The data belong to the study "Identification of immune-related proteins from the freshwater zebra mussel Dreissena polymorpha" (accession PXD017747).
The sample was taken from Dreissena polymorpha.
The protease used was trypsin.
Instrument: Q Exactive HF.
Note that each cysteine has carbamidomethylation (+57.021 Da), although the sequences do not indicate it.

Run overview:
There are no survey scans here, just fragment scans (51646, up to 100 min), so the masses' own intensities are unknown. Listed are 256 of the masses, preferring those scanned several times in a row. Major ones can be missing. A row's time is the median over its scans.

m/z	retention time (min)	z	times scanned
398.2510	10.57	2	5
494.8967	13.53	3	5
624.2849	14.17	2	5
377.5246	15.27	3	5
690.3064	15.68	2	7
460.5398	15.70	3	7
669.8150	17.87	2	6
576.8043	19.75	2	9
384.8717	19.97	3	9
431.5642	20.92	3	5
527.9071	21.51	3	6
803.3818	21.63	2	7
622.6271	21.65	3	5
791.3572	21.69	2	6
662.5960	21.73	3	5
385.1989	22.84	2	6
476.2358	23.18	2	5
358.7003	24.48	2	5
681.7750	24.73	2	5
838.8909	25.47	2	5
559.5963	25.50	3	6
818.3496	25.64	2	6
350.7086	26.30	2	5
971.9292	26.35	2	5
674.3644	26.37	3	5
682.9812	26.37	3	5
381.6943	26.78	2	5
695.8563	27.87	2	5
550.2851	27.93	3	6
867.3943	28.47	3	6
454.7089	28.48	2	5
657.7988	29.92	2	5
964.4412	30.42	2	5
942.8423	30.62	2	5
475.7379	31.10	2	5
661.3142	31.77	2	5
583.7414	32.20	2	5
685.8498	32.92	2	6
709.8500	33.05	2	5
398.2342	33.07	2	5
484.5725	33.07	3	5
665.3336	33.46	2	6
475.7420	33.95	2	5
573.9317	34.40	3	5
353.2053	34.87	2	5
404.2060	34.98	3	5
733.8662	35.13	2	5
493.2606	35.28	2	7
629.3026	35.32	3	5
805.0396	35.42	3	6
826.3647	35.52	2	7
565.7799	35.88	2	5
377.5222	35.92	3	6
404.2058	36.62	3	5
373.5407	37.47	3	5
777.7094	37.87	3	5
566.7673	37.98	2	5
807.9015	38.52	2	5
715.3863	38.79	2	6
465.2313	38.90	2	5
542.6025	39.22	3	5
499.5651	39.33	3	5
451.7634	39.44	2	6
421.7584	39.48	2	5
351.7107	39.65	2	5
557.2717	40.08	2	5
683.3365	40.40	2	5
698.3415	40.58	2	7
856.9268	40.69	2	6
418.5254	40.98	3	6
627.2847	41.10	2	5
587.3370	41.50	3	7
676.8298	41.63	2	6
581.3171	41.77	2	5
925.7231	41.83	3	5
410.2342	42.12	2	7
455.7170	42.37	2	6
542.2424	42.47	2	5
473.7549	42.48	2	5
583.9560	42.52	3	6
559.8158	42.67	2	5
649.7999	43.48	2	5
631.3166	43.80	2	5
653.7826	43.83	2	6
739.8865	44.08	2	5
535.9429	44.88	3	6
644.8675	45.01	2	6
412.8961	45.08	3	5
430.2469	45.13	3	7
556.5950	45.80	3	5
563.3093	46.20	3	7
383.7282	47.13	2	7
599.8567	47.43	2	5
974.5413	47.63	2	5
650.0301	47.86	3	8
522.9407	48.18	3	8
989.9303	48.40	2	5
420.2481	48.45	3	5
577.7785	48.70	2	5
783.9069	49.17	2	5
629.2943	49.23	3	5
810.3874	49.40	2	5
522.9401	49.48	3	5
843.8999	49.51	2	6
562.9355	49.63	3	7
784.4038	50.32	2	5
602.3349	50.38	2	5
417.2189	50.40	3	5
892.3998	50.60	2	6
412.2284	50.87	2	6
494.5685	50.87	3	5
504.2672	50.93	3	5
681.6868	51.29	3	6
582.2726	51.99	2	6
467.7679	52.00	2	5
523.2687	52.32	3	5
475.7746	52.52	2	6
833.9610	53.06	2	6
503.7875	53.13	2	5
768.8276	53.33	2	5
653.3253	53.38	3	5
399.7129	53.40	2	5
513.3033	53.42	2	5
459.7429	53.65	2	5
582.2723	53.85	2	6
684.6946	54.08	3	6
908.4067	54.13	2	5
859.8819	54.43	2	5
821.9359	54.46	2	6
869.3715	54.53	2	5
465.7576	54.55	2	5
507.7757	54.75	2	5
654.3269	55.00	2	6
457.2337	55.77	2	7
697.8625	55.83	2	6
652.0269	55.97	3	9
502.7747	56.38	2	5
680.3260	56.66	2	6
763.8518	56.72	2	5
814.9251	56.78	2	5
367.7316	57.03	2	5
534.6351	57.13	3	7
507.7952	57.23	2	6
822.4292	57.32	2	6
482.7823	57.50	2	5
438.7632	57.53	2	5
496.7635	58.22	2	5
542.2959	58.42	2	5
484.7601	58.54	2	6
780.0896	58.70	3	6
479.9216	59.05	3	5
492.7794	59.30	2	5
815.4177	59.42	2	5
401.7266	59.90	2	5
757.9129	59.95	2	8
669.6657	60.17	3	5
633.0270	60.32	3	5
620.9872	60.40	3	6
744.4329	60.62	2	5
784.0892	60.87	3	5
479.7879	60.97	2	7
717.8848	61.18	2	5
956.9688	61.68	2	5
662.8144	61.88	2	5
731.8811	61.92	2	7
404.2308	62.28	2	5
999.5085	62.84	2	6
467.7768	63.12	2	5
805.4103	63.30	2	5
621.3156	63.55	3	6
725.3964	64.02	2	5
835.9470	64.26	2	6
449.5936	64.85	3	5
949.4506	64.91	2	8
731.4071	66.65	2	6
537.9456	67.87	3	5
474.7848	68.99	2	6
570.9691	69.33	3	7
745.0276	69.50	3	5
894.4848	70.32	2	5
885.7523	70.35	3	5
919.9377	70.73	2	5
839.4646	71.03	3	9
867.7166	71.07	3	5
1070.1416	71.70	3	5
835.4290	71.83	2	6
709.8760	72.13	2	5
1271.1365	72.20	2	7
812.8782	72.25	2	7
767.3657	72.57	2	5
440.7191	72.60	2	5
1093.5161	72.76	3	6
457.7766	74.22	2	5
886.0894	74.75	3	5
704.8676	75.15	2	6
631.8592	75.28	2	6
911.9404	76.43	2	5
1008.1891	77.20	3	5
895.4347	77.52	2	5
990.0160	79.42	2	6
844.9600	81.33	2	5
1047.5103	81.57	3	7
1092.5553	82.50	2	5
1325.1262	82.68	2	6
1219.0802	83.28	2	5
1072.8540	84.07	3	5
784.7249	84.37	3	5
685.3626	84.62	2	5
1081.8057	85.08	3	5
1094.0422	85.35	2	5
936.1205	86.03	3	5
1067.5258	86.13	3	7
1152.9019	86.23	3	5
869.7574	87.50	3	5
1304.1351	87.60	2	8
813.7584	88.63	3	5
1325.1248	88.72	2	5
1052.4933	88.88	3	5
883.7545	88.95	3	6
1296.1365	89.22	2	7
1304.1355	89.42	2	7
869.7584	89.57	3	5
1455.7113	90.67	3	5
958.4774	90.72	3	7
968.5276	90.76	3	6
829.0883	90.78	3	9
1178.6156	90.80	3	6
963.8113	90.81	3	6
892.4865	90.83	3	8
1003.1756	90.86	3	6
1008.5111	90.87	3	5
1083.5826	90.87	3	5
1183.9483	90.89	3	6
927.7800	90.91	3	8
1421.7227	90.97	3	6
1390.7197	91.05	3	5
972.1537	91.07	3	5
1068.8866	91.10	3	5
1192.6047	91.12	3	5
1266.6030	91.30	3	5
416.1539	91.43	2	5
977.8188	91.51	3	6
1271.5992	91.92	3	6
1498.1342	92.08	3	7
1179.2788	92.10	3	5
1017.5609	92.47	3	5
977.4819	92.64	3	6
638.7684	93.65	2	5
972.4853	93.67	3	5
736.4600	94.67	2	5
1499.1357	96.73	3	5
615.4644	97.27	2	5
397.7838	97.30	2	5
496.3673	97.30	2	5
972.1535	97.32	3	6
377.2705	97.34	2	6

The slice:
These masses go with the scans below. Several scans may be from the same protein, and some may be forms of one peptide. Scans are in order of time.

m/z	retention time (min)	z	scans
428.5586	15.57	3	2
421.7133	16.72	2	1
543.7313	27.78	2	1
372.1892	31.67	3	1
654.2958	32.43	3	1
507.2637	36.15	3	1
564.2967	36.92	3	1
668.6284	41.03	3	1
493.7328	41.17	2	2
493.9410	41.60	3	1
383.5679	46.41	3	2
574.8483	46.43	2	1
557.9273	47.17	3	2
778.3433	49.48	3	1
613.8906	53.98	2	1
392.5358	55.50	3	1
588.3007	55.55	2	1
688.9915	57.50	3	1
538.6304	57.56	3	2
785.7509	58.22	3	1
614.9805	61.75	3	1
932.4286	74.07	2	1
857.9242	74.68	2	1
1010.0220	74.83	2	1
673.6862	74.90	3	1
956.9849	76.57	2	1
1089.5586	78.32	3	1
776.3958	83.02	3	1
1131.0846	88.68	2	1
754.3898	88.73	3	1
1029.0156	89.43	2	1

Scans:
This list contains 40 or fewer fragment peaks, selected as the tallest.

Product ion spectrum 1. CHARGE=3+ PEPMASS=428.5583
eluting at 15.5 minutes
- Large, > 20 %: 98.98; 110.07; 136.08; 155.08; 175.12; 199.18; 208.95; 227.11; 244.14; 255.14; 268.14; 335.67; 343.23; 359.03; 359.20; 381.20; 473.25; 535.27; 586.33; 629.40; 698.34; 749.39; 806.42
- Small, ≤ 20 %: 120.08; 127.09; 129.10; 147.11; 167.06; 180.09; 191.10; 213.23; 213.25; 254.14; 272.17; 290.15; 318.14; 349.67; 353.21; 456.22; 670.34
Fragment assignments:
b(3) 381.20
y(4) 473.25
immonium Y 136.08
b(5)++ 268.14
b(2) 244.14
y(5) 586.33
y(7) 806.42
b(2)-NH3 227.11
internal PG 155.08
y(2)-NH3 255.14
b(5) 535.27
y(6) 749.39
b(6) 698.34
immonium H 110.07
y(1) 175.12
y(3) 359.20
y(4)-NH3 456.22
b(6)++ 349.67
a(6) 670.34
internal PGY 318.14
y(2) 272.17
a(3) 353.21
internal PG-CO 127.09
b(3)++ 191.10
Proposed peptide: SRHPGYLNSPR
Conf.: 0.99
Source protein: Cell wall hydrolase SleB domain-containing protein (DPMN_143986, A0A9D4JNR6)

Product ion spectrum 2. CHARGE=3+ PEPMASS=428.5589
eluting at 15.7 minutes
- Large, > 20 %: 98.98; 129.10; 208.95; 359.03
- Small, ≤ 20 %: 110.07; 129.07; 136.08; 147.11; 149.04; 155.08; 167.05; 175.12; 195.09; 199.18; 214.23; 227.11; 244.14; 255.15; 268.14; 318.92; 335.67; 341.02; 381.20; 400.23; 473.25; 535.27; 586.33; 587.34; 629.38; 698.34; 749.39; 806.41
The same precursor as scan 1 and at about the same time. Shared peaks include that scan's b(5), b(5)++, b(6), y(1), y(4), y(5), y(6) and y(7).
Fragment assignments:
y(4) 473.25
immonium H 110.07
immonium Y 136.08
b(3) 381.20
b(2) 244.14
y(1) 175.12
b(5)++ 268.14
y(5) 586.33
b(5) 535.27
b(2)-NH3 227.11
y(7) 806.41
b(6) 698.34
y(2)-NH3 255.15
y(6) 749.39
Proposed peptide: SRHPGYLNSPR
Conf.: 0.99
Source protein: Cell wall hydrolase SleB domain-containing protein (DPMN_143986, A0A9D4JNR6)

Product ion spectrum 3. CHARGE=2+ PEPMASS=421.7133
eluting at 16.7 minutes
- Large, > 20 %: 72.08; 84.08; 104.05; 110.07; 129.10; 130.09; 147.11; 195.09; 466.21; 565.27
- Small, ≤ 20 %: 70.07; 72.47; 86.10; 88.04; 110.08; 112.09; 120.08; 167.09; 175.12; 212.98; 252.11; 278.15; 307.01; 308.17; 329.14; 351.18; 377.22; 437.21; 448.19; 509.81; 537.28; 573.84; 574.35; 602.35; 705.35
Fragment assignments:
immonium H 110.07
b(5) 466.21
y(1)-H2O 129.10
immonium V 72.08
immonium M 104.05
y(1) 147.11
immonium K-NH3 84.08
y(1)-NH3 130.09
b(6) 565.27
b(2) 195.09
y(2) 278.15
internal GGVD 329.14
a(6) 537.28
b(5)-H2O 448.19
b(4) 351.18
y(3) 377.22
a(2) 167.09
y(7) 705.35
b(3) 252.11
immonium D 88.04
Proposed peptide: HGGVDVMK
Conf.: 0.99
Source protein: a variant or close relative of FAS1 domain-containing protein (DPMN_084567, A0A9D3YET0)

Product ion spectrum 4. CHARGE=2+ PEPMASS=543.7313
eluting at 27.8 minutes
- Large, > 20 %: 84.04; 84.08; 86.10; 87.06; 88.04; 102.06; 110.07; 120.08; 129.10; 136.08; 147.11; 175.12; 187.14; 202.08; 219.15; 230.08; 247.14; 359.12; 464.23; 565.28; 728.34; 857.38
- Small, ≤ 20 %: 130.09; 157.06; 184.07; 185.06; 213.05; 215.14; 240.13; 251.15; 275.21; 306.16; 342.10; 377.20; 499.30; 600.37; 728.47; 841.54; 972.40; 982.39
Fragment assignments:
y(6) 728.34
y(5) 565.28
b(2) 230.08
immonium Y 136.08
y(4) 464.23
y(1) 175.12
b(3) 359.12
immonium D 88.04
y(7) 857.38
immonium E 102.06
a(2) 202.08
immonium E-H2O 84.04
a(1) 87.06
b(2)-NH3 213.05
y(3) 377.20
b(3)-NH3 342.10
y(2) 306.16
y(8) 972.40
Proposed peptide: NDEYTSAMR
Conf.: 0.99
Source protein: Cell wall hydrolase SleB domain-containing protein (DPMN_143986, A0A9D4JNR6)

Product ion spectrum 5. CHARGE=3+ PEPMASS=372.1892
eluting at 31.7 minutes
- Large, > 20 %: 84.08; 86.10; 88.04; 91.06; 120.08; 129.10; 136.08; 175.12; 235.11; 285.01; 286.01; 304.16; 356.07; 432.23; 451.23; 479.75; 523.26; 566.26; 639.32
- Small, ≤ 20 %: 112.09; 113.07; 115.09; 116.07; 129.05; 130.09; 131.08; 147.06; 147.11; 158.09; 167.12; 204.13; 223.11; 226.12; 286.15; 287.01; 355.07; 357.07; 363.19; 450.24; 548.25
Fragment assignments:
immonium K-NH3 84.08
y(1) 175.12
y(3) 451.23
immonium Y 136.08
y(4) 566.26
immonium F 120.08
y(2) 304.16
b(4)-H2O 432.23
immonium D 88.04
b(4) 450.24
y(1)-NH3 158.09
immonium R-NH3 112.09
y(4)-H2O 548.25
y(2)-H2O 286.15
y(3)++ 226.12
Proposed peptide: KYGTVDFER
Conf.: 0.99
Source protein: Fibrinogen C-terminal domain-containing protein (DPMN_055730, A0A9D4CR96)

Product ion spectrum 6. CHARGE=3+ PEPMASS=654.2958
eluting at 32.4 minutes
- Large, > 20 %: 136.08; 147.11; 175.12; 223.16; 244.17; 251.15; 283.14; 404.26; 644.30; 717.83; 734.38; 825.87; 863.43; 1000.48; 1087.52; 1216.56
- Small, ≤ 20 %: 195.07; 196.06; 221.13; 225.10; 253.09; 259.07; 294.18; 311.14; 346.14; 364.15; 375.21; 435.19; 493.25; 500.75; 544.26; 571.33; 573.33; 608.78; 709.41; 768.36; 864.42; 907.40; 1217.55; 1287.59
Fragment assignments:
immonium Y 136.08
a(2) 283.14
y(3) 404.26
y(7) 863.43
y(14)++ 825.87
y(9) 1087.52
y(11)++ 644.30
y(8) 1000.48
y(6) 734.38
y(10) 1216.56
y(1) 175.12
y(12)++ 717.83
internal DTF-H2O 346.14
y(13)++ 768.36
y(8)++ 500.75
y(9)++ 544.26
b(2) 311.14
y(11) 1287.59
y(15)++ 907.40
internal DTF 364.15
y(10)++ 608.78
internal DTFA 435.19
internal SH 225.10
Proposed peptide: FYDTFAESHENTDKTR
Conf.: 0.99
Source protein: Fibrinogen C-terminal domain-containing protein (DPMN_055730, A0A9D4CR96)

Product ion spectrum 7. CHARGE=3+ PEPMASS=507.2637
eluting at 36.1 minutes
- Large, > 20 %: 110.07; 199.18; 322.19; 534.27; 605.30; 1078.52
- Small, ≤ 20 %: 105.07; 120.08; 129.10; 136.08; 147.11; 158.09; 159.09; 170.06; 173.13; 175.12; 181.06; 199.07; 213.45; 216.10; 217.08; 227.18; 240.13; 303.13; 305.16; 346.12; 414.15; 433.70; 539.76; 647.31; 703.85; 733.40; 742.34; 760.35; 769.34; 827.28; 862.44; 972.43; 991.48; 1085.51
Fragment assignments:
y(2) 322.19
a(2) 199.18
y(9) 1078.52
y(5) 605.30
y(4) 534.27
internal SQ 216.10
y(11)++ 647.31
y(6) 733.40
y(7) 862.44
y(1) 175.12
immonium F 120.08
b(2) 227.18
y(12)++ 703.85
y(8) 991.48
y(9)++ 539.76
internal SEE 346.12
internal SE 217.08
y(2)-NH3 305.16
internal SE-H2O 199.07
y(1)-NH3 158.09
internal SQS 303.13
Proposed peptide: ILSQSEEKAPDFR
Conf.: 0.99
Source protein: Fibrinogen C-terminal domain-containing protein (DPMN_055730, A0A9D4CR96)

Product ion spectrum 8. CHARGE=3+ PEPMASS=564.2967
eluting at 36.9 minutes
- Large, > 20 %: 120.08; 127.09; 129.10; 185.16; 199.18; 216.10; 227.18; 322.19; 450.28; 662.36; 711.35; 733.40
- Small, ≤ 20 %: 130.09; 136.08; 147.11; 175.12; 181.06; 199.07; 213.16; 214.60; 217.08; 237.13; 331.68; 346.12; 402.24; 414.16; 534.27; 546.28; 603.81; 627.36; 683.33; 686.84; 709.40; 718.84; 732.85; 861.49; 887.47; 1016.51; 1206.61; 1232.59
Fragment assignments: nothing assigned
Proposed peptide: unidentified

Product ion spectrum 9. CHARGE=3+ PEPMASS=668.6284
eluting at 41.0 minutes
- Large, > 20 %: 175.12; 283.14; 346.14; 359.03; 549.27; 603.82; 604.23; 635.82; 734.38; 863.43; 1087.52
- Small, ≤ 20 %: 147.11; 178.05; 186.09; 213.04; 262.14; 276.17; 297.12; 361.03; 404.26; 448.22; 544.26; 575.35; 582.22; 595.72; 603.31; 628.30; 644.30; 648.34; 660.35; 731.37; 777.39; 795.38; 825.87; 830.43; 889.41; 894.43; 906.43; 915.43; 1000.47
Fragment assignments: nothing assigned
Proposed peptide: unidentified

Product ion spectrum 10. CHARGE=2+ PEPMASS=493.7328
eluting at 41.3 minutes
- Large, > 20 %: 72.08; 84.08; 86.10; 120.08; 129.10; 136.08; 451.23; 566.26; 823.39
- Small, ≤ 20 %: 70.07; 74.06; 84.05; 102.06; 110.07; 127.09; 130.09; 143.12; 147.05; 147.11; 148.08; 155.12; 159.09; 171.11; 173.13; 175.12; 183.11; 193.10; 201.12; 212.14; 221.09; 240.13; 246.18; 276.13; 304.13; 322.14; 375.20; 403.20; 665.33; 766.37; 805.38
Against scan 5, the neutral mass is about 128.09 Da lighter. Recurring here: scan 5's y(1), y(3) and y(4). Moved by the same mass: that scan's b(4) to 322.14 (b(3) here).
Fragment assignments:
immonium Y 136.08
immonium V 72.08
y(4) 566.26
immonium F 120.08
y(7) 823.39
y(3) 451.23
internal TV-CO 173.13
y(1) 175.12
y(5) 665.33
b(2) 221.09
b(4)-H2O 403.20
y(6) 766.37
immonium E-H2O 84.05
y(7)-H2O 805.38
a(2) 193.10
immonium T 74.06
b(3) 322.14
immonium E 102.06
b(3)-H2O 304.13
internal TV 201.12
internal TV-H2O 183.11
Proposed peptide: YGTVDFER
Conf.: 0.99
Source protein: Fibrinogen C-terminal domain-containing protein (DPMN_055730, A0A9D4CR96)

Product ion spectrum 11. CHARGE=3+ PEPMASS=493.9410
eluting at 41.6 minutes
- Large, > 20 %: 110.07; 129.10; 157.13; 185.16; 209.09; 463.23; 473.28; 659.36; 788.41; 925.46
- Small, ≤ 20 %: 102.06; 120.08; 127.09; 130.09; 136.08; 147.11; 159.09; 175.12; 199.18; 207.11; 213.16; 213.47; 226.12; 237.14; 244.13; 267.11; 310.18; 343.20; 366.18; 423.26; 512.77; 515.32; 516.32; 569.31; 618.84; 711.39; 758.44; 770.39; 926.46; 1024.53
Fragment assignments:
immonium H 110.07
y(5) 659.36
y(6) 788.41
y(7)++ 463.23
y(4) 473.28
internal VI-CO 185.16
y(7) 925.46
b(2)-H2O 226.12
y(1) 175.12
internal VI 213.16
b(2) 244.13
y(8)++ 512.77
immonium W 159.09
y(8) 1024.53
y(10)++ 618.84
internal VH 237.14
internal HE 267.11
b(3) 343.20
immonium E 102.06
y(6)-H2O 770.39
y(9)++ 569.31
internal VHE 366.18
Proposed peptide: DKVIVHEWGQLR
Conf.: 0.99
Source protein: Calcium-activated chloride channel N-terminal domain-containing protein (DPMN_143813, A0A9D4GGX1)

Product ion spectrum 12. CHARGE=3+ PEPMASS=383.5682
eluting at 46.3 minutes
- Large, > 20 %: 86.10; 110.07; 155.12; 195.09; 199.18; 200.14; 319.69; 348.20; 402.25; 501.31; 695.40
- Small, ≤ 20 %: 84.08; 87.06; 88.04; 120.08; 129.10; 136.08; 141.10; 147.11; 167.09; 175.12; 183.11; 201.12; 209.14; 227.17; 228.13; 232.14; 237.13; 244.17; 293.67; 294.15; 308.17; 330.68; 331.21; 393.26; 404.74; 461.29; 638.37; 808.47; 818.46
Fragment assignments:
immonium L/I 86.10
a(2) 200.14
y(4) 402.25
y(5) 501.31
y(7) 695.40
immonium H 110.07
y(7)++ 348.20
internal GH 195.09
y(6)++ 319.69
internal IL-CO 199.18
y(8)++ 404.74
internal LGH 308.17
y(1) 175.12
internal GH-CO 167.09
b(2) 228.13
y(9)++ 461.29
y(3) 331.21
y(2) 232.14
y(6) 638.37
a(1) 87.06
y(8) 808.47
internal HV-CO 209.14
internal HV 237.13
internal IL 227.17
Proposed peptide: NILLGHVAVGR
Conf.: 0.99
Source protein: FAS1 domain-containing protein (DPMN_084567, A0A9D3YET0)

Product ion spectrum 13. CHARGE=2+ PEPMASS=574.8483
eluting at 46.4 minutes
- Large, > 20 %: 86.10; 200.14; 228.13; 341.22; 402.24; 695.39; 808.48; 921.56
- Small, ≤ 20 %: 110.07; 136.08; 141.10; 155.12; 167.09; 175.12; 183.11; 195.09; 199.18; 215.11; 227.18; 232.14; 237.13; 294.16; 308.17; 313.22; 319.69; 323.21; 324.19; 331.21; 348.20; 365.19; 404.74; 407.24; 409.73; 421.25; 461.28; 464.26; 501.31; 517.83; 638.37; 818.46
Same neutral mass as scan 12, in a different charge state and at about the same time. Shared peaks include that scan's y(5), y(6), y(6)++, y(7), y(7)++, y(8), y(8)++ and y(9)++.
Fragment assignments:
a(2) 200.14
y(7) 695.39
b(2) 228.13
y(8) 808.48
y(9) 921.56
immonium L/I 86.10
b(3) 341.22
y(4) 402.24
y(5) 501.31
y(6) 638.37
y(9)++ 461.28
y(7)++ 348.20
y(8)++ 404.74
y(6)++ 319.69
y(1) 175.12
immonium H 110.07
y(2) 232.14
internal GH 195.09
internal IL-CO 199.18
y(3) 331.21
internal IL 227.18
internal LGH 308.17
internal GHV 294.16
internal GHVA 365.19
b(3)-H2O 323.21
b(3)-NH3 324.19
internal LLGH 421.25
y(2)-NH3 215.11
a(3) 313.22
y(10)++ 517.83
internal LGHV 407.24
internal HV 237.13
internal GH-CO 167.09
Proposed peptide: NILLGHVAVGR
Conf.: 0.99
Source protein: FAS1 domain-containing protein (DPMN_084567, A0A9D3YET0)

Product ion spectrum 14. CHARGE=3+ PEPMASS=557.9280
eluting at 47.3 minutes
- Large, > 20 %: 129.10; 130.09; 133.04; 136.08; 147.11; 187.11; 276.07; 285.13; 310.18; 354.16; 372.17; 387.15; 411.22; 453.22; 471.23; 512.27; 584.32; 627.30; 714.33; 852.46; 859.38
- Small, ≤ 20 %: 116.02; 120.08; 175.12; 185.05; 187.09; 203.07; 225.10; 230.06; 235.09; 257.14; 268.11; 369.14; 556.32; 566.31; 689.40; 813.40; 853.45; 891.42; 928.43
Fragment assignments:
b(2) 285.13
y(6) 714.33
y(2) 310.18
b(4)-H2O 453.22
b(3) 372.17
y(1)-H2O 129.10
b(4) 471.23
y(4) 512.27
immonium Y 136.08
immonium C(cam) 133.04
b(5) 584.32
b(7) 859.38
y(1) 147.11
b(3)-H2O 354.16
internal CD 276.07
y(1)-NH3 130.09
internal SV 187.11
y(3) 411.22
y(5) 627.30
y(8) 928.43
y(7) 813.40
a(2) 257.14
internal SD-H2O 185.05
a(5) 556.32
internal SD 203.07
immonium F 120.08
b(5)-H2O 566.31
internal HS 225.10
Proposed peptide: FHSVICDVSDTTYK
Conf.: 0.99
Source protein: FAS1 domain-containing protein (DPMN_084567, A0A9D3YET0)

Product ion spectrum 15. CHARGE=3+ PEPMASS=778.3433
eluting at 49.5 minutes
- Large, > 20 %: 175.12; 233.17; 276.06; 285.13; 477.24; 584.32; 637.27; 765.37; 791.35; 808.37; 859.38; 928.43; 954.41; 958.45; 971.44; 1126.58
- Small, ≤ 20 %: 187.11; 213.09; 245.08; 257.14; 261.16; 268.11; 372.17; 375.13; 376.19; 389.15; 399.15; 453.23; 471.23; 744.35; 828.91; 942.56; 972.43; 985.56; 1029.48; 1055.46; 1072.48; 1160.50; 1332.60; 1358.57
Against scan 14, this peptide measures about 661.25 Da heavier. The peaks in common include scan 14's b(2), b(3), b(4), b(5) and b(7). Moved by the same mass: that scan's y(1) to 808.37 (y(6) here), y(2) to 971.44 (y(7) here), y(3) to 1072.48 (y(8) here).
Fragment assignments:
y(5) 637.27
b(2) 285.13
b(7) 859.38
y(7)-NH3 954.41
y(4) 477.24
y(6)-NH3 791.35
y(6) 808.37
y(7) 971.44
b(8) 958.45
b(5) 584.32
internal CD 276.06
y(1) 175.12
y(8)-NH3 1055.46
y(8) 1072.48
b(4) 471.23
b(3) 372.17
internal SV 187.11
a(2) 257.14
y(11)-NH3 1358.57
b(6) 744.35
b(4)-H2O 453.23
internal ICD 389.15
b(10) 1160.50
internal CDV 375.13
Proposed peptide: FHSVICDVSDTTYK[Carbamyl]CSNTR
Conf.: 0.90
Source protein: FAS1 domain-containing protein (DPMN_084567, A0A9D3YET0)

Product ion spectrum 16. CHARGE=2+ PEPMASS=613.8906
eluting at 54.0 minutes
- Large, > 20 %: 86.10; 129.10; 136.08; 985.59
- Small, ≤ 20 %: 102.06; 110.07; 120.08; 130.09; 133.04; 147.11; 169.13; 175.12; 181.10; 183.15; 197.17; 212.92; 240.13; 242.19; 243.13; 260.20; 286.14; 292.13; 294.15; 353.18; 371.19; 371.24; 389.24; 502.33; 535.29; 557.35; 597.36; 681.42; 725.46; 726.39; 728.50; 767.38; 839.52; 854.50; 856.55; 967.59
Fragment assignments:
y(1)-H2O 129.10
immonium L/I 86.10
y(8) 985.59
y(1) 147.11
y(2) 260.20
y(9)++ 557.35
b(2) 242.19
b(8) 967.59
y(1)-NH3 130.09
b(3) 371.24
y(4) 502.33
y(7) 856.55
y(6) 728.50
immonium E 102.06
y(3) 389.24
b(6) 725.46
y(7)-NH3 839.52
internal LE 243.13
Proposed peptide: IKEQLLLEIK
Conf.: 0.99
Source protein: Fibrinogen C-terminal domain-containing protein (DPMN_055730, A0A9D4CR96)

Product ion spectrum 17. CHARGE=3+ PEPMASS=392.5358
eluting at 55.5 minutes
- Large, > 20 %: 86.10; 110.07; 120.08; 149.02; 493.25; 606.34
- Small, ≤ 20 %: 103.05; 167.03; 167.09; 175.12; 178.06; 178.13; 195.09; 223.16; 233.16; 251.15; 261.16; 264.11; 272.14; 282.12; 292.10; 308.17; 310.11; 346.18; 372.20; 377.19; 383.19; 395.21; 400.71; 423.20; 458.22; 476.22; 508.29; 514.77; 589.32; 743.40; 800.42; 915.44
Fragment assignments:
immonium F 120.08
y(4) 493.25
y(5) 606.34
immonium H 110.07
immonium L/I 86.10
internal DGH 310.11
a(2) 233.16
y(3) 346.18
y(6)++ 372.20
y(8)++ 458.22
internal GH 195.09
y(1) 175.12
internal LDGH 423.20
y(7)++ 400.71
internal GH-CO 167.09
y(9)++ 514.77
internal HL-CO 223.16
y(4)-NH3 476.22
y(7) 800.42
internal HL 251.15
y(8) 915.44
internal GHL 308.17
y(6) 743.40
b(2) 261.16
y(2)-NH3 272.14
y(5)-NH3 589.32
Proposed peptide: FLDGHLFGNR
Conf.: 0.99
Source protein: Fibrinogen C-terminal domain-containing protein (DPMN_055730, A0A9D4CR96)

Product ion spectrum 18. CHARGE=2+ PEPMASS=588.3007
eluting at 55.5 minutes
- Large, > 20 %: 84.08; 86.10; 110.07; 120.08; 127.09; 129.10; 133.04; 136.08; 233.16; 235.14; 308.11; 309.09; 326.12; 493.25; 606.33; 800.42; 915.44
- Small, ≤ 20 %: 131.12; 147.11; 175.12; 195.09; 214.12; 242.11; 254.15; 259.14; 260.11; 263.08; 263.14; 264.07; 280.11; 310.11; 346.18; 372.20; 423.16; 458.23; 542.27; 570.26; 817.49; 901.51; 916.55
The same neutral mass as scan 17, in a different charge state and at about the same time. Recurring here: scan 17's y(1), y(3), y(4), y(5), y(6)++, y(7), y(8) and y(8)++.
Fragment assignments:
immonium L/I 86.10
immonium F 120.08
a(2) 233.16
y(8) 915.44
y(5) 606.33
y(4) 493.25
immonium H 110.07
y(7) 800.42
y(1) 175.12
y(6)++ 372.20
y(3) 346.18
internal DGH 310.11
y(8)++ 458.23
b(5) 570.26
a(5) 542.27
internal GH 195.09
Proposed peptide: FLDGHLFGNR
Conf.: 0.99
Source protein: Fibrinogen C-terminal domain-containing protein (DPMN_055730, A0A9D4CR96)

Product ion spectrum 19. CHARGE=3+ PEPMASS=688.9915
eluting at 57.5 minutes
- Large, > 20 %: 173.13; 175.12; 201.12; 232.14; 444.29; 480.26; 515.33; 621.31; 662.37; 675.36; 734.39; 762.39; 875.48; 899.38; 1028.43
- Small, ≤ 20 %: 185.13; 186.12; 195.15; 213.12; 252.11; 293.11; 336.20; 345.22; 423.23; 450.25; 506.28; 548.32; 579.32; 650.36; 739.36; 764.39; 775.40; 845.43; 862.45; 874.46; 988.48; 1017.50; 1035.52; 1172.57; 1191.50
Fragment assignments:
y(4) 480.26
y(7) 899.38
y(1) 175.12
y(8) 1028.43
y(6) 739.36
y(5) 579.32
b(8) 874.46
b(2) 186.12
y(9) 1191.50
b(7) 775.40
y(3) 423.23
Proposed peptide: GKM[Oxidation]VLTEVYECCVGFTR
Conf.: 0.99
Source protein: FAS1 domain-containing protein (DPMN_084567, A0A9D3YET0)

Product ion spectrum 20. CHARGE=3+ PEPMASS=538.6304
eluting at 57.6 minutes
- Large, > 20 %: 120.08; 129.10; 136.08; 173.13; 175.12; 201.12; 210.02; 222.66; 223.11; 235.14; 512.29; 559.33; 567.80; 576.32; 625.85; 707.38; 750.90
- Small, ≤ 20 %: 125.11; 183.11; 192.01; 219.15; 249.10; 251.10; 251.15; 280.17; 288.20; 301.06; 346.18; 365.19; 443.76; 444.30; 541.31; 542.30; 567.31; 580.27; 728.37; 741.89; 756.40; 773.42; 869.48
Fragment assignments:
immonium Y 136.08
y(12)++ 750.90
y(1) 175.12
y(3)++ 222.66
y(11)++ 707.38
y(9)-NH3++ 567.80
y(10)++ 625.85
y(8)++ 512.29
a(2) 173.13
internal SY-CO 223.11
y(9)++ 576.32
y(4) 559.33
b(2) 201.12
internal SY 251.10
y(3) 444.30
y(7)++ 443.76
internal HI 251.15
b(3)-H2O 346.18
y(6)-NH3 756.40
y(4)++ 280.17
y(9)-H2O++ 567.31
y(12)-H2O++ 741.89
b(6) 728.37
b(2)-H2O 183.11
y(6) 773.42
y(4)-NH3 542.30
y(7)-NH3 869.48
internal VQH 365.19
y(4)-H2O 541.31
Proposed peptide: LSYVQHIVDDLRR
Conf.: 0.99
Source protein: Fibrinogen C-terminal domain-containing protein (DPMN_055730, A0A9D4CR96)

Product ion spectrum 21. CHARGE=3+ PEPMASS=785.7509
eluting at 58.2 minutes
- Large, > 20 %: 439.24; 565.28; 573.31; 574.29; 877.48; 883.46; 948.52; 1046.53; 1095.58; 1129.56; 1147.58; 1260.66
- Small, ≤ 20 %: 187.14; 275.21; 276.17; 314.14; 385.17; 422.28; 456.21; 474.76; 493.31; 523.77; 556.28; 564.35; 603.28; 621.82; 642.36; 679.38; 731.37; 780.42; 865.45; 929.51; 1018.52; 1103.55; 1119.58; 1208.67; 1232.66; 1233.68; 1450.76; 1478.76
Fragment assignments:
y(8) 877.48
y(9) 948.52
b(11) 1147.58
y(10) 1095.58
b(11)-H2O 1129.56
b(12) 1260.66
b(11)-H2O++ 565.28
b(11)++ 574.29
y(8)++ 439.24
b(10) 1046.53
b(9) 883.46
internal PTDAA 456.21
y(5) 564.35
internal PTD 314.14
internal PTDAAF 603.28
b(6) 642.36
y(7) 780.42
y(3) 422.28
a(12) 1232.66
b(14) 1478.76
a(11) 1119.58
internal FK 276.17
internal APTD 385.17
b(9)-H2O 865.45
b(10)++ 523.77
b(14)-NH3++ 731.37
y(2) 275.21
b(12)-H2O++ 621.82
y(11) 1208.67
y(9)++ 474.76
y(4) 493.31
Proposed peptide: AATLREPGSYTLFAPTDAAFKK
Conf.: 0.99
Source protein: FAS1 domain-containing protein (DPMN_084567, A0A9D3YET0)

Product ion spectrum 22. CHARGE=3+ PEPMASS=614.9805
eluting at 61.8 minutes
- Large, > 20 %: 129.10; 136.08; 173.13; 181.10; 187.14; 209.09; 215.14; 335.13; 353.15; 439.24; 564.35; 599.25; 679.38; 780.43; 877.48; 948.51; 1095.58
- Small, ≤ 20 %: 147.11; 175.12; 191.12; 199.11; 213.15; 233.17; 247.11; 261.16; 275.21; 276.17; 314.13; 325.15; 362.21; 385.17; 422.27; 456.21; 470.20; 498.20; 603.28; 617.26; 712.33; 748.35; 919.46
Compared with scan 21, this peptide measures about 512.31 Da lighter. The peaks in common include that scan's y(2), y(3), y(5), y(7), y(8), y(8)++, y(9) and y(10). Shifted by that mass: scan 21's b(12) to 748.35 (b(7) here).
Fragment assignments:
y(8) 877.48
y(8)++ 439.24
b(2)-H2O 209.09
internal TL-CO 187.14
y(1)-H2O 129.10
y(9) 948.51
immonium Y 136.08
y(10) 1095.58
y(7) 780.43
internal TL 215.14
b(4)-H2O 353.15
y(5) 564.35
y(6) 679.38
internal PTDAA 456.21
b(6)-H2O 617.26
internal PTD 314.13
a(2) 199.11
y(3) 422.27
b(7) 748.35
internal TLF 362.21
internal LF 261.16
internal PTDAAF 603.28
internal APTD 385.17
internal LF-CO 233.17
y(1) 147.11
y(2) 275.21
internal FK 276.17
Proposed peptide: EPGSYTLFAPTDAAFKK
Conf.: 0.99
Source protein: FAS1 domain-containing protein (DPMN_084567, A0A9D3YET0)

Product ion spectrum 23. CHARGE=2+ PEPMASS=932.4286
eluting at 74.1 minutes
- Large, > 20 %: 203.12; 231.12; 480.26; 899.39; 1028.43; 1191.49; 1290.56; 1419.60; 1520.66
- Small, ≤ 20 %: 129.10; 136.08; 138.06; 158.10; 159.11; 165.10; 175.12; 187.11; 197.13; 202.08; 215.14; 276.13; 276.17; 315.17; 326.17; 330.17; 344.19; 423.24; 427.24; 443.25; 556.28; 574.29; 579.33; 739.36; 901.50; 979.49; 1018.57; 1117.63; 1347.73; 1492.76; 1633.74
Relative to scan 19, the neutral mass is about 201.11 Da lighter. The peaks in common include that scan's y(1), y(3), y(4), y(5), y(6), y(7), y(8) and y(9). Moved by the same mass: that scan's b(7) to 574.29 (b(5) here).
Fragment assignments:
y(9) 1191.49
a(2) 203.12
y(10) 1290.56
b(2) 231.12
y(8) 1028.43
y(12) 1520.66
y(7) 899.39
y(11) 1419.60
y(4) 480.26
y(1) 175.12
y(13) 1633.74
internal LT-H2O 197.13
immonium Y 136.08
internal LT 215.14
internal TEV 330.17
b(4)-H2O 427.24
y(6) 739.36
b(5)-H2O 556.28
y(2) 276.17
y(5) 579.33
internal VLTE 443.25
y(3) 423.24
b(5) 574.29
Proposed peptide: MVLTEVYECCVGFTR
Conf.: 0.99
Source protein: FAS1 domain-containing protein (DPMN_084567, A0A9D3YET0)

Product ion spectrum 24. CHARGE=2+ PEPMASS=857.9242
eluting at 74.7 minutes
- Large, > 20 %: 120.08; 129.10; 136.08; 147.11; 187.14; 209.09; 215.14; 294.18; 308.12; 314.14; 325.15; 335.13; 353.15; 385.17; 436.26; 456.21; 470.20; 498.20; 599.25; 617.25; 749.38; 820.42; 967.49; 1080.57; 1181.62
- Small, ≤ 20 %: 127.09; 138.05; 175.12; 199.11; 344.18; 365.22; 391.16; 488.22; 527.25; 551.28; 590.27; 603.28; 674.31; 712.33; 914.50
Compared with scan 22, this peptide measures about 128.09 Da lighter. Shared peaks include scan 22's y(1). Shifted by that mass: scan 22's y(3) to 294.18 (y(2) here), y(5) to 436.26 (y(4) here), y(6) to 551.28 (y(5) here), y(8) to 749.38 (y(7) here), y(9) to 820.42 (y(8) here).
Fragment assignments:
y(7) 749.38
y(9) 967.49
immonium Y 136.08
y(8) 820.42
b(4)-H2O 353.15
internal TL-CO 187.14
b(2)-H2O 209.09
y(11) 1181.62
immonium F 120.08
y(1)-H2O 129.10
y(10) 1080.57
y(4) 436.26
b(6)-H2O 617.25
internal GSY 308.12
internal PTDAA 456.21
internal TL 215.14
internal APTD 385.17
internal PTD 314.14
y(1) 147.11
y(2) 294.18
y(3) 365.22
y(5) 551.28
internal PTDAAF 603.28
a(2) 199.11
Proposed peptide: EPGSYTLFAPTDAAFK
Conf.: 0.99
Source protein: FAS1 domain-containing protein (DPMN_084567, A0A9D3YET0)

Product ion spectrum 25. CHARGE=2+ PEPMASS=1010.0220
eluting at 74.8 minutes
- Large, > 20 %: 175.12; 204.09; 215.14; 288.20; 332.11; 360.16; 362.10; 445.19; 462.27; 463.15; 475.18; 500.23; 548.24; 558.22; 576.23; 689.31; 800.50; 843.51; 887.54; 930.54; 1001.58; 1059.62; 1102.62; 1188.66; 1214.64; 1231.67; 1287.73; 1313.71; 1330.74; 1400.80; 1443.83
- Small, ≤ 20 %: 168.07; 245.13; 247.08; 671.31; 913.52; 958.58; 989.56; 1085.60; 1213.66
Fragment assignments:
y(12) 1330.74
y(11) 1231.67
y(10) 1102.62
y(8) 930.54
y(7) 843.51
b(5) 576.23
y(9) 1001.58
y(12)-NH3 1313.71
internal TDD 332.11
b(4) 445.19
y(2) 288.20
y(11)-NH3 1214.64
y(1) 175.12
y(4) 462.27
internal DMI 360.16
internal DDM 362.10
y(13) 1443.83
b(5)-H2O 558.22
internal TDDM 463.15
a(5) 548.24
internal DDMI 475.18
b(2) 215.14
b(6) 689.31
y(10)-NH3 1085.60
b(6)-H2O 671.31
y(8)-NH3 913.52
internal DM 247.08
y(11)-H2O 1213.66
internal MI 245.13
Proposed peptide: LTDDMIVETASPLK[Carbamyl]SSIR
Conf.: 0.90
Source protein: FAS1 domain-containing protein (DPMN_084567, A0A9D3YET0)

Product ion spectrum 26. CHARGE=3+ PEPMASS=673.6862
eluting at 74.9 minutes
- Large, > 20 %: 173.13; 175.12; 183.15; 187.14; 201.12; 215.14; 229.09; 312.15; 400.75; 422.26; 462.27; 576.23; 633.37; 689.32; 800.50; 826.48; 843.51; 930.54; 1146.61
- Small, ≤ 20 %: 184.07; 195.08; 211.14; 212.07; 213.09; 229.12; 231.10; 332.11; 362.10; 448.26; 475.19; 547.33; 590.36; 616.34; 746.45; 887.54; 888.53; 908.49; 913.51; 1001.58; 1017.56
Same neutral mass as scan 25, at another charge and at about the same time. Shared peaks include scan 25's b(2), b(5), b(6), y(1), y(4), y(7), y(8) and y(9).
Fragment assignments:
y(7) 843.51
internal SI-CO 173.13
y(8) 930.54
y(4) 462.27
internal SI 201.12
y(7)++ 422.26
b(5) 576.23
y(7)-NH3 826.48
y(1) 175.12
a(2) 187.14
y(5) 633.37
b(3)-H2O 312.15
internal PL-CO 183.15
b(2) 215.14
b(6) 689.32
internal TDD 332.11
y(11)++ 616.34
internal DDM 362.10
y(6) 746.45
internal ET 231.10
internal PL 211.14
internal ET-H2O 213.09
y(9) 1001.58
internal VE 229.12
internal DDMI 475.19
y(8)-NH3 913.51
Proposed peptide: LTDDMIVETASPLK[Carbamyl]SSIR
Conf.: 0.90
Source protein: FAS1 domain-containing protein (DPMN_084567, A0A9D3YET0)

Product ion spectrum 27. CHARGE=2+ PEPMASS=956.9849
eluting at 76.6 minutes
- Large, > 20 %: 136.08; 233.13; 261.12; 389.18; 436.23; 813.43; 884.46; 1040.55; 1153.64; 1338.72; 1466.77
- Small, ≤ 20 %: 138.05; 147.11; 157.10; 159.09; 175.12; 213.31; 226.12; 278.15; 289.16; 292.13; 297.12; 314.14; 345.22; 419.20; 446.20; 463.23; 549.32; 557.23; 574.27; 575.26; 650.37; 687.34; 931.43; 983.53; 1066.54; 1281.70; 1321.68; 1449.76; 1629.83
Fragment assignments:
y(9) 1040.55
y(12) 1338.72
y(10) 1153.64
y(7) 884.46
internal PY-CO 233.13
internal PYQ 389.18
internal PY 261.12
y(6) 813.43
y(13) 1466.77
y(3) 436.23
immonium Y 136.08
y(8) 983.53
y(1) 175.12
y(5) 650.37
y(11) 1281.70
internal PYQGQ 574.27
y(13)-NH3 1449.76
internal GV 157.10
y(4) 549.32
internal QGQ 314.14
y(2) 289.16
y(3)-NH3 419.20
internal PYQG 446.20
b(5)-H2O 557.23
y(14) 1629.83
y(12)-NH3 1321.68
b(5) 575.26
internal YQ 292.13
Proposed peptide: GEPYQGQLGVAYTIFNR
Conf.: 0.99
Source protein: Cell wall hydrolase SleB domain-containing protein (DPMN_143986, A0A9D4JNR6)

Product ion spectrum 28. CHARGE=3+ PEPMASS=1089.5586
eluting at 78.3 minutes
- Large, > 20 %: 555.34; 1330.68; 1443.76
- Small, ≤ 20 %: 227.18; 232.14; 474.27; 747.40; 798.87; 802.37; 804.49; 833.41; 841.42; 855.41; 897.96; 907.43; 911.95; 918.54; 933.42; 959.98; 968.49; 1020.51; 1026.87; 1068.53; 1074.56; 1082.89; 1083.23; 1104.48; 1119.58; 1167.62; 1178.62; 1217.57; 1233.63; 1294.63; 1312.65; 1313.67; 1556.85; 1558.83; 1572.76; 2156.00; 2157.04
Fragment assignments:
y(12) 1330.68
y(13) 1443.76
y(14) 1556.85
b(15)++ 855.41
b(16)++ 911.95
parent-H2O+++ 1083.23
y(9) 1020.51
y(8) 907.43
b(17)++ 968.49
y(2) 232.14
y(12)-NH3 1313.67
y(11) 1233.63
b(11) 1217.57
b(14) 1572.76
b(8) 933.42
y(23)++ 1312.65
b(23)-H2O++ 1294.63
b(10) 1104.48
b(7) 802.37
y(10) 1119.58
y(7) 747.40
y(4) 474.27
b(2) 227.18
b(17)-NH3++ 959.98
Proposed peptide: LLGDDKCMGNILQNHLLPNVICSSVIEGR at M+1
Conf.: 0.99
Source protein: FAS1 domain-containing protein (DPMN_084567, A0A9D3YET0)

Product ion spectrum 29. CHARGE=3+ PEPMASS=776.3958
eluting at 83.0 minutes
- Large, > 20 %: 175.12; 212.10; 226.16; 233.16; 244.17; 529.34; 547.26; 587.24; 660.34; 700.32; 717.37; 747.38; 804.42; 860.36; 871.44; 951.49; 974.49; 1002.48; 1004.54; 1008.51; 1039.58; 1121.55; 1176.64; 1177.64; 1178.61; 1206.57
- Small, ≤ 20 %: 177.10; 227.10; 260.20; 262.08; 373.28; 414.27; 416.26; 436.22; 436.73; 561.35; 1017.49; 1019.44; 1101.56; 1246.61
Fragment assignments:
y(2) 244.17
y(10) 1008.51
b(8) 871.44
b(11) 1206.57
y(8) 804.42
b(9) 1002.48
a(9) 974.49
b(4) 547.26
y(12) 1178.61
b(6) 717.37
b(5) 660.34
internal GPG 212.10
y(9) 951.49
y(2)-H2O 226.16
y(4) 414.27
b(8)++ M+1 436.73
b(8)++ 436.22
Proposed peptide: NRFEIGPGMFGLGFGGEFGLPK
Conf.: 0.99
Source protein: FAS1 domain-containing protein (DPMN_084567, A0A9D3YET0)

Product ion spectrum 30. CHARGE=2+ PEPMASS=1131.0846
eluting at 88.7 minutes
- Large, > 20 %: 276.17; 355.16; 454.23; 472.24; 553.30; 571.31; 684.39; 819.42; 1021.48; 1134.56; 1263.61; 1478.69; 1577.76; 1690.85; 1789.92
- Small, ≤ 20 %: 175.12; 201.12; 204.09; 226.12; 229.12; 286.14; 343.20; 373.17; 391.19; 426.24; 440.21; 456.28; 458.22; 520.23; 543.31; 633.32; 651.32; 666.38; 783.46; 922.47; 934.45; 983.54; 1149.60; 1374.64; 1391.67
Fragment assignments:
y(13) 1478.69
y(2) 276.17
y(14) 1577.76
y(7) 819.42
y(9) 1021.48
y(15) 1690.85
b(6) 571.31
b(5)-H2O 454.23
y(10) 1134.56
b(4)-H2O 355.16
y(11) 1263.61
y(16) 1789.92
b(6)-H2O 553.30
b(5) 472.24
b(7) 684.39
a(2) 201.12
b(2) 229.12
y(4) 520.23
y(12) 1391.67
y(5) 633.32
internal GSVV 343.20
y(8) 934.45
b(7)-H2O 666.38
y(3) 391.19
b(4) 373.17
y(1) 175.12
y(12)-NH3 1374.64
b(3) 286.14
b(8) 783.46
a(6) 543.31
internal SQEI 458.22
Proposed peptide: DIGSVVIVSQEISDSVIEDTR
Conf.: 0.99
Source protein: FAS1 domain-containing protein (DPMN_084567, A0A9D3YET0)

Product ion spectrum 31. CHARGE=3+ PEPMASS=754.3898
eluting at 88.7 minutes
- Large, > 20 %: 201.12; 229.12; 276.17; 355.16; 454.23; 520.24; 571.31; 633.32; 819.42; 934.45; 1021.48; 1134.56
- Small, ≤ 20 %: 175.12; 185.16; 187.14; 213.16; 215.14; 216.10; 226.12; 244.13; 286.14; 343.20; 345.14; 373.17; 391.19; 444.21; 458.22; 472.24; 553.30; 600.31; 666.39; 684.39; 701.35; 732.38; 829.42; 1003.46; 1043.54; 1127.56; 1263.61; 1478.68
Same neutral mass as scan 30, in a different charge state and at about the same time. The peaks in common include that scan's y(4), y(5), y(7), y(8), y(9), y(10), y(11) and y(13).
Fragment assignments:
y(2) 276.17
y(9) 1021.48
a(2) 201.12
y(5) 633.32
y(7) 819.42
b(2) 229.12
b(5)-H2O 454.23
y(10) 1134.56
y(4) 520.24
b(4)-H2O 355.16
b(6) 571.31
y(8) 934.45
y(1) 175.12
internal SQE 345.14
y(11) 1263.61
internal SQ 216.10
y(6) 732.38
internal GSVV 343.20
internal VI 213.16
y(13) 1478.68
internal GSV-H2O 226.12
b(7) 684.39
internal SQEI 458.22
internal VI-CO 185.16
y(9)-H2O 1003.46
b(7)-H2O 666.39
y(3) 391.19
b(5) 472.24
b(3) 286.14
b(4) 373.17
internal VSQE 444.21
b(6)-H2O 553.30
internal GSV 244.13
Proposed peptide: DIGSVVIVSQEISDSVIEDTR
Conf.: 0.99
Source protein: FAS1 domain-containing protein (DPMN_084567, A0A9D3YET0)

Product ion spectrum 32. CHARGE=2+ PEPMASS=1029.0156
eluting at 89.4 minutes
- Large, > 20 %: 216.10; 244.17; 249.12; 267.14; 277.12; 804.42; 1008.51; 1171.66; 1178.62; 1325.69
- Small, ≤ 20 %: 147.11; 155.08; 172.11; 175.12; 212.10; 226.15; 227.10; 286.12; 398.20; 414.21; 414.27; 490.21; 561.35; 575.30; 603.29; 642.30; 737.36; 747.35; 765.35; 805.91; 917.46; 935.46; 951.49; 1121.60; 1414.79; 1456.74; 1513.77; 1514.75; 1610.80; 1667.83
Relative to scan 29, the neutral mass is about 270.15 Da lighter. The peaks in common include that scan's y(2), y(4), y(8), y(9), y(10) and y(12). Moved by the same mass: that scan's b(4) to 277.12 (b(2) here).
Fragment assignments:
y(2) 244.17
y(10) 1008.51
b(2) 277.12
y(12) 1178.62
y(13) 1325.69
a(2) 249.12
y(8) 804.42
internal GP 155.08
y(2)-H2O 226.15
y(11) 1121.60
y(4) 414.27
y(16) 1610.80
y(9) 951.49
y(17) 1667.83
y(16)++ 805.91
y(1) 147.11
internal PGM 286.12
internal GPG 212.10
internal PGMFGL 603.29
internal PGMFG 490.21
Proposed peptide: FEIGPGMFGLGFGGEFGLPK
Conf.: 0.99
Source protein: FAS1 domain-containing protein (DPMN_084567, A0A9D3YET0)

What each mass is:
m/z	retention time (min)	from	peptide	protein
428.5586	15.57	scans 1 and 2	SRHPGYLNSPR	Cell wall hydrolase SleB domain-containing protein (A0A9D4JNR6)
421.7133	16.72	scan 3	HGGVDVMK	a variant or close relative of FAS1 domain-containing protein (A0A9D3YET0)
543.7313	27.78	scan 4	NDEYTSAMR	Cell wall hydrolase SleB domain-containing protein (A0A9D4JNR6)
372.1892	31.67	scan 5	KYGTVDFER	Fibrinogen C-terminal domain-containing protein (A0A9D4CR96)
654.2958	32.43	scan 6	FYDTFAESHENTDKTR	Fibrinogen C-terminal domain-containing protein (A0A9D4CR96)
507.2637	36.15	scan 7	ILSQSEEKAPDFR	Fibrinogen C-terminal domain-containing protein (A0A9D4CR96)
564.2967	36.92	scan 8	not assigned	-
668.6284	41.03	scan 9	not assigned	-
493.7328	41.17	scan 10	YGTVDFER	Fibrinogen C-terminal domain-containing protein (A0A9D4CR96)
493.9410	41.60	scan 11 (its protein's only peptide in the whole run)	DKVIVHEWGQLR	Calcium-activated chloride channel N-terminal domain-containing protein (A0A9D4GGX1) (rests on one peptide)
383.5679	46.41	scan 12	NILLGHVAVGR	FAS1 domain-containing protein (A0A9D3YET0)
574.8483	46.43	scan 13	NILLGHVAVGR	FAS1 domain-containing protein (A0A9D3YET0)
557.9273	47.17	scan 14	FHSVICDVSDTTYK	FAS1 domain-containing protein (A0A9D3YET0)
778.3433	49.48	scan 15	FHSVICDVSDTTYK[Carbamyl]CSNTR	FAS1 domain-containing protein (A0A9D3YET0)
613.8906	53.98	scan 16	IKEQLLLEIK	Fibrinogen C-terminal domain-containing protein (A0A9D4CR96)
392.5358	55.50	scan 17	FLDGHLFGNR	Fibrinogen C-terminal domain-containing protein (A0A9D4CR96)
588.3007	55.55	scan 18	FLDGHLFGNR	Fibrinogen C-terminal domain-containing protein (A0A9D4CR96)
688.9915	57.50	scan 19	GKM[Oxidation]VLTEVYECCVGFTR	FAS1 domain-containing protein (A0A9D3YET0)
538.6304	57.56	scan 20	LSYVQHIVDDLRR	Fibrinogen C-terminal domain-containing protein (A0A9D4CR96)
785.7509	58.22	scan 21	AATLREPGSYTLFAPTDAAFKK	FAS1 domain-containing protein (A0A9D3YET0)
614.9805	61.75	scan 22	EPGSYTLFAPTDAAFKK	FAS1 domain-containing protein (A0A9D3YET0)
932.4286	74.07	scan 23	MVLTEVYECCVGFTR	FAS1 domain-containing protein (A0A9D3YET0)
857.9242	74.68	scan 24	EPGSYTLFAPTDAAFK	FAS1 domain-containing protein (A0A9D3YET0)
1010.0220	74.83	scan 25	LTDDMIVETASPLK[Carbamyl]SSIR	FAS1 domain-containing protein (A0A9D3YET0)
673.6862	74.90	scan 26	LTDDMIVETASPLK[Carbamyl]SSIR	FAS1 domain-containing protein (A0A9D3YET0)
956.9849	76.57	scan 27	GEPYQGQLGVAYTIFNR	Cell wall hydrolase SleB domain-containing protein (A0A9D4JNR6)
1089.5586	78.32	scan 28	LLGDDKCMGNILQNHLLPNVICSSVIEGR at M+1	FAS1 domain-containing protein (A0A9D3YET0)
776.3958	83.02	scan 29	NRFEIGPGMFGLGFGGEFGLPK	FAS1 domain-containing protein (A0A9D3YET0)
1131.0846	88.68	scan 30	DIGSVVIVSQEISDSVIEDTR	FAS1 domain-containing protein (A0A9D3YET0)
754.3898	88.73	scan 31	DIGSVVIVSQEISDSVIEDTR	FAS1 domain-containing protein (A0A9D3YET0)
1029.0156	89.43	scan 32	FEIGPGMFGLGFGGEFGLPK	FAS1 domain-containing protein (A0A9D3YET0)

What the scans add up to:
- Scans 1, 2, 4 and 27: 3 peptides of Cell wall hydrolase SleB domain-containing protein (DPMN_143986, A0A9D4JNR6). These scans cover residues 16-43 and 77-85 of its 139 residues.
- Scans 3, 12, 13, 14, 15, 19, 21, 22, 23, 24, 25, 26, 28, 29, 30, 31 and 32: 14 peptides of FAS1 domain-containing protein (DPMN_084567, A0A9D3YET0) or of its close relatives.
- Scans 5, 6, 7, 10, 16, 17, 18 and 20: 7 peptides of Fibrinogen C-terminal domain-containing protein (DPMN_055730, A0A9D4CR96). These scans cover residues 30-42, 72-81, 112-121, 131-143, 177-192 and 238-246 of its 395 residues.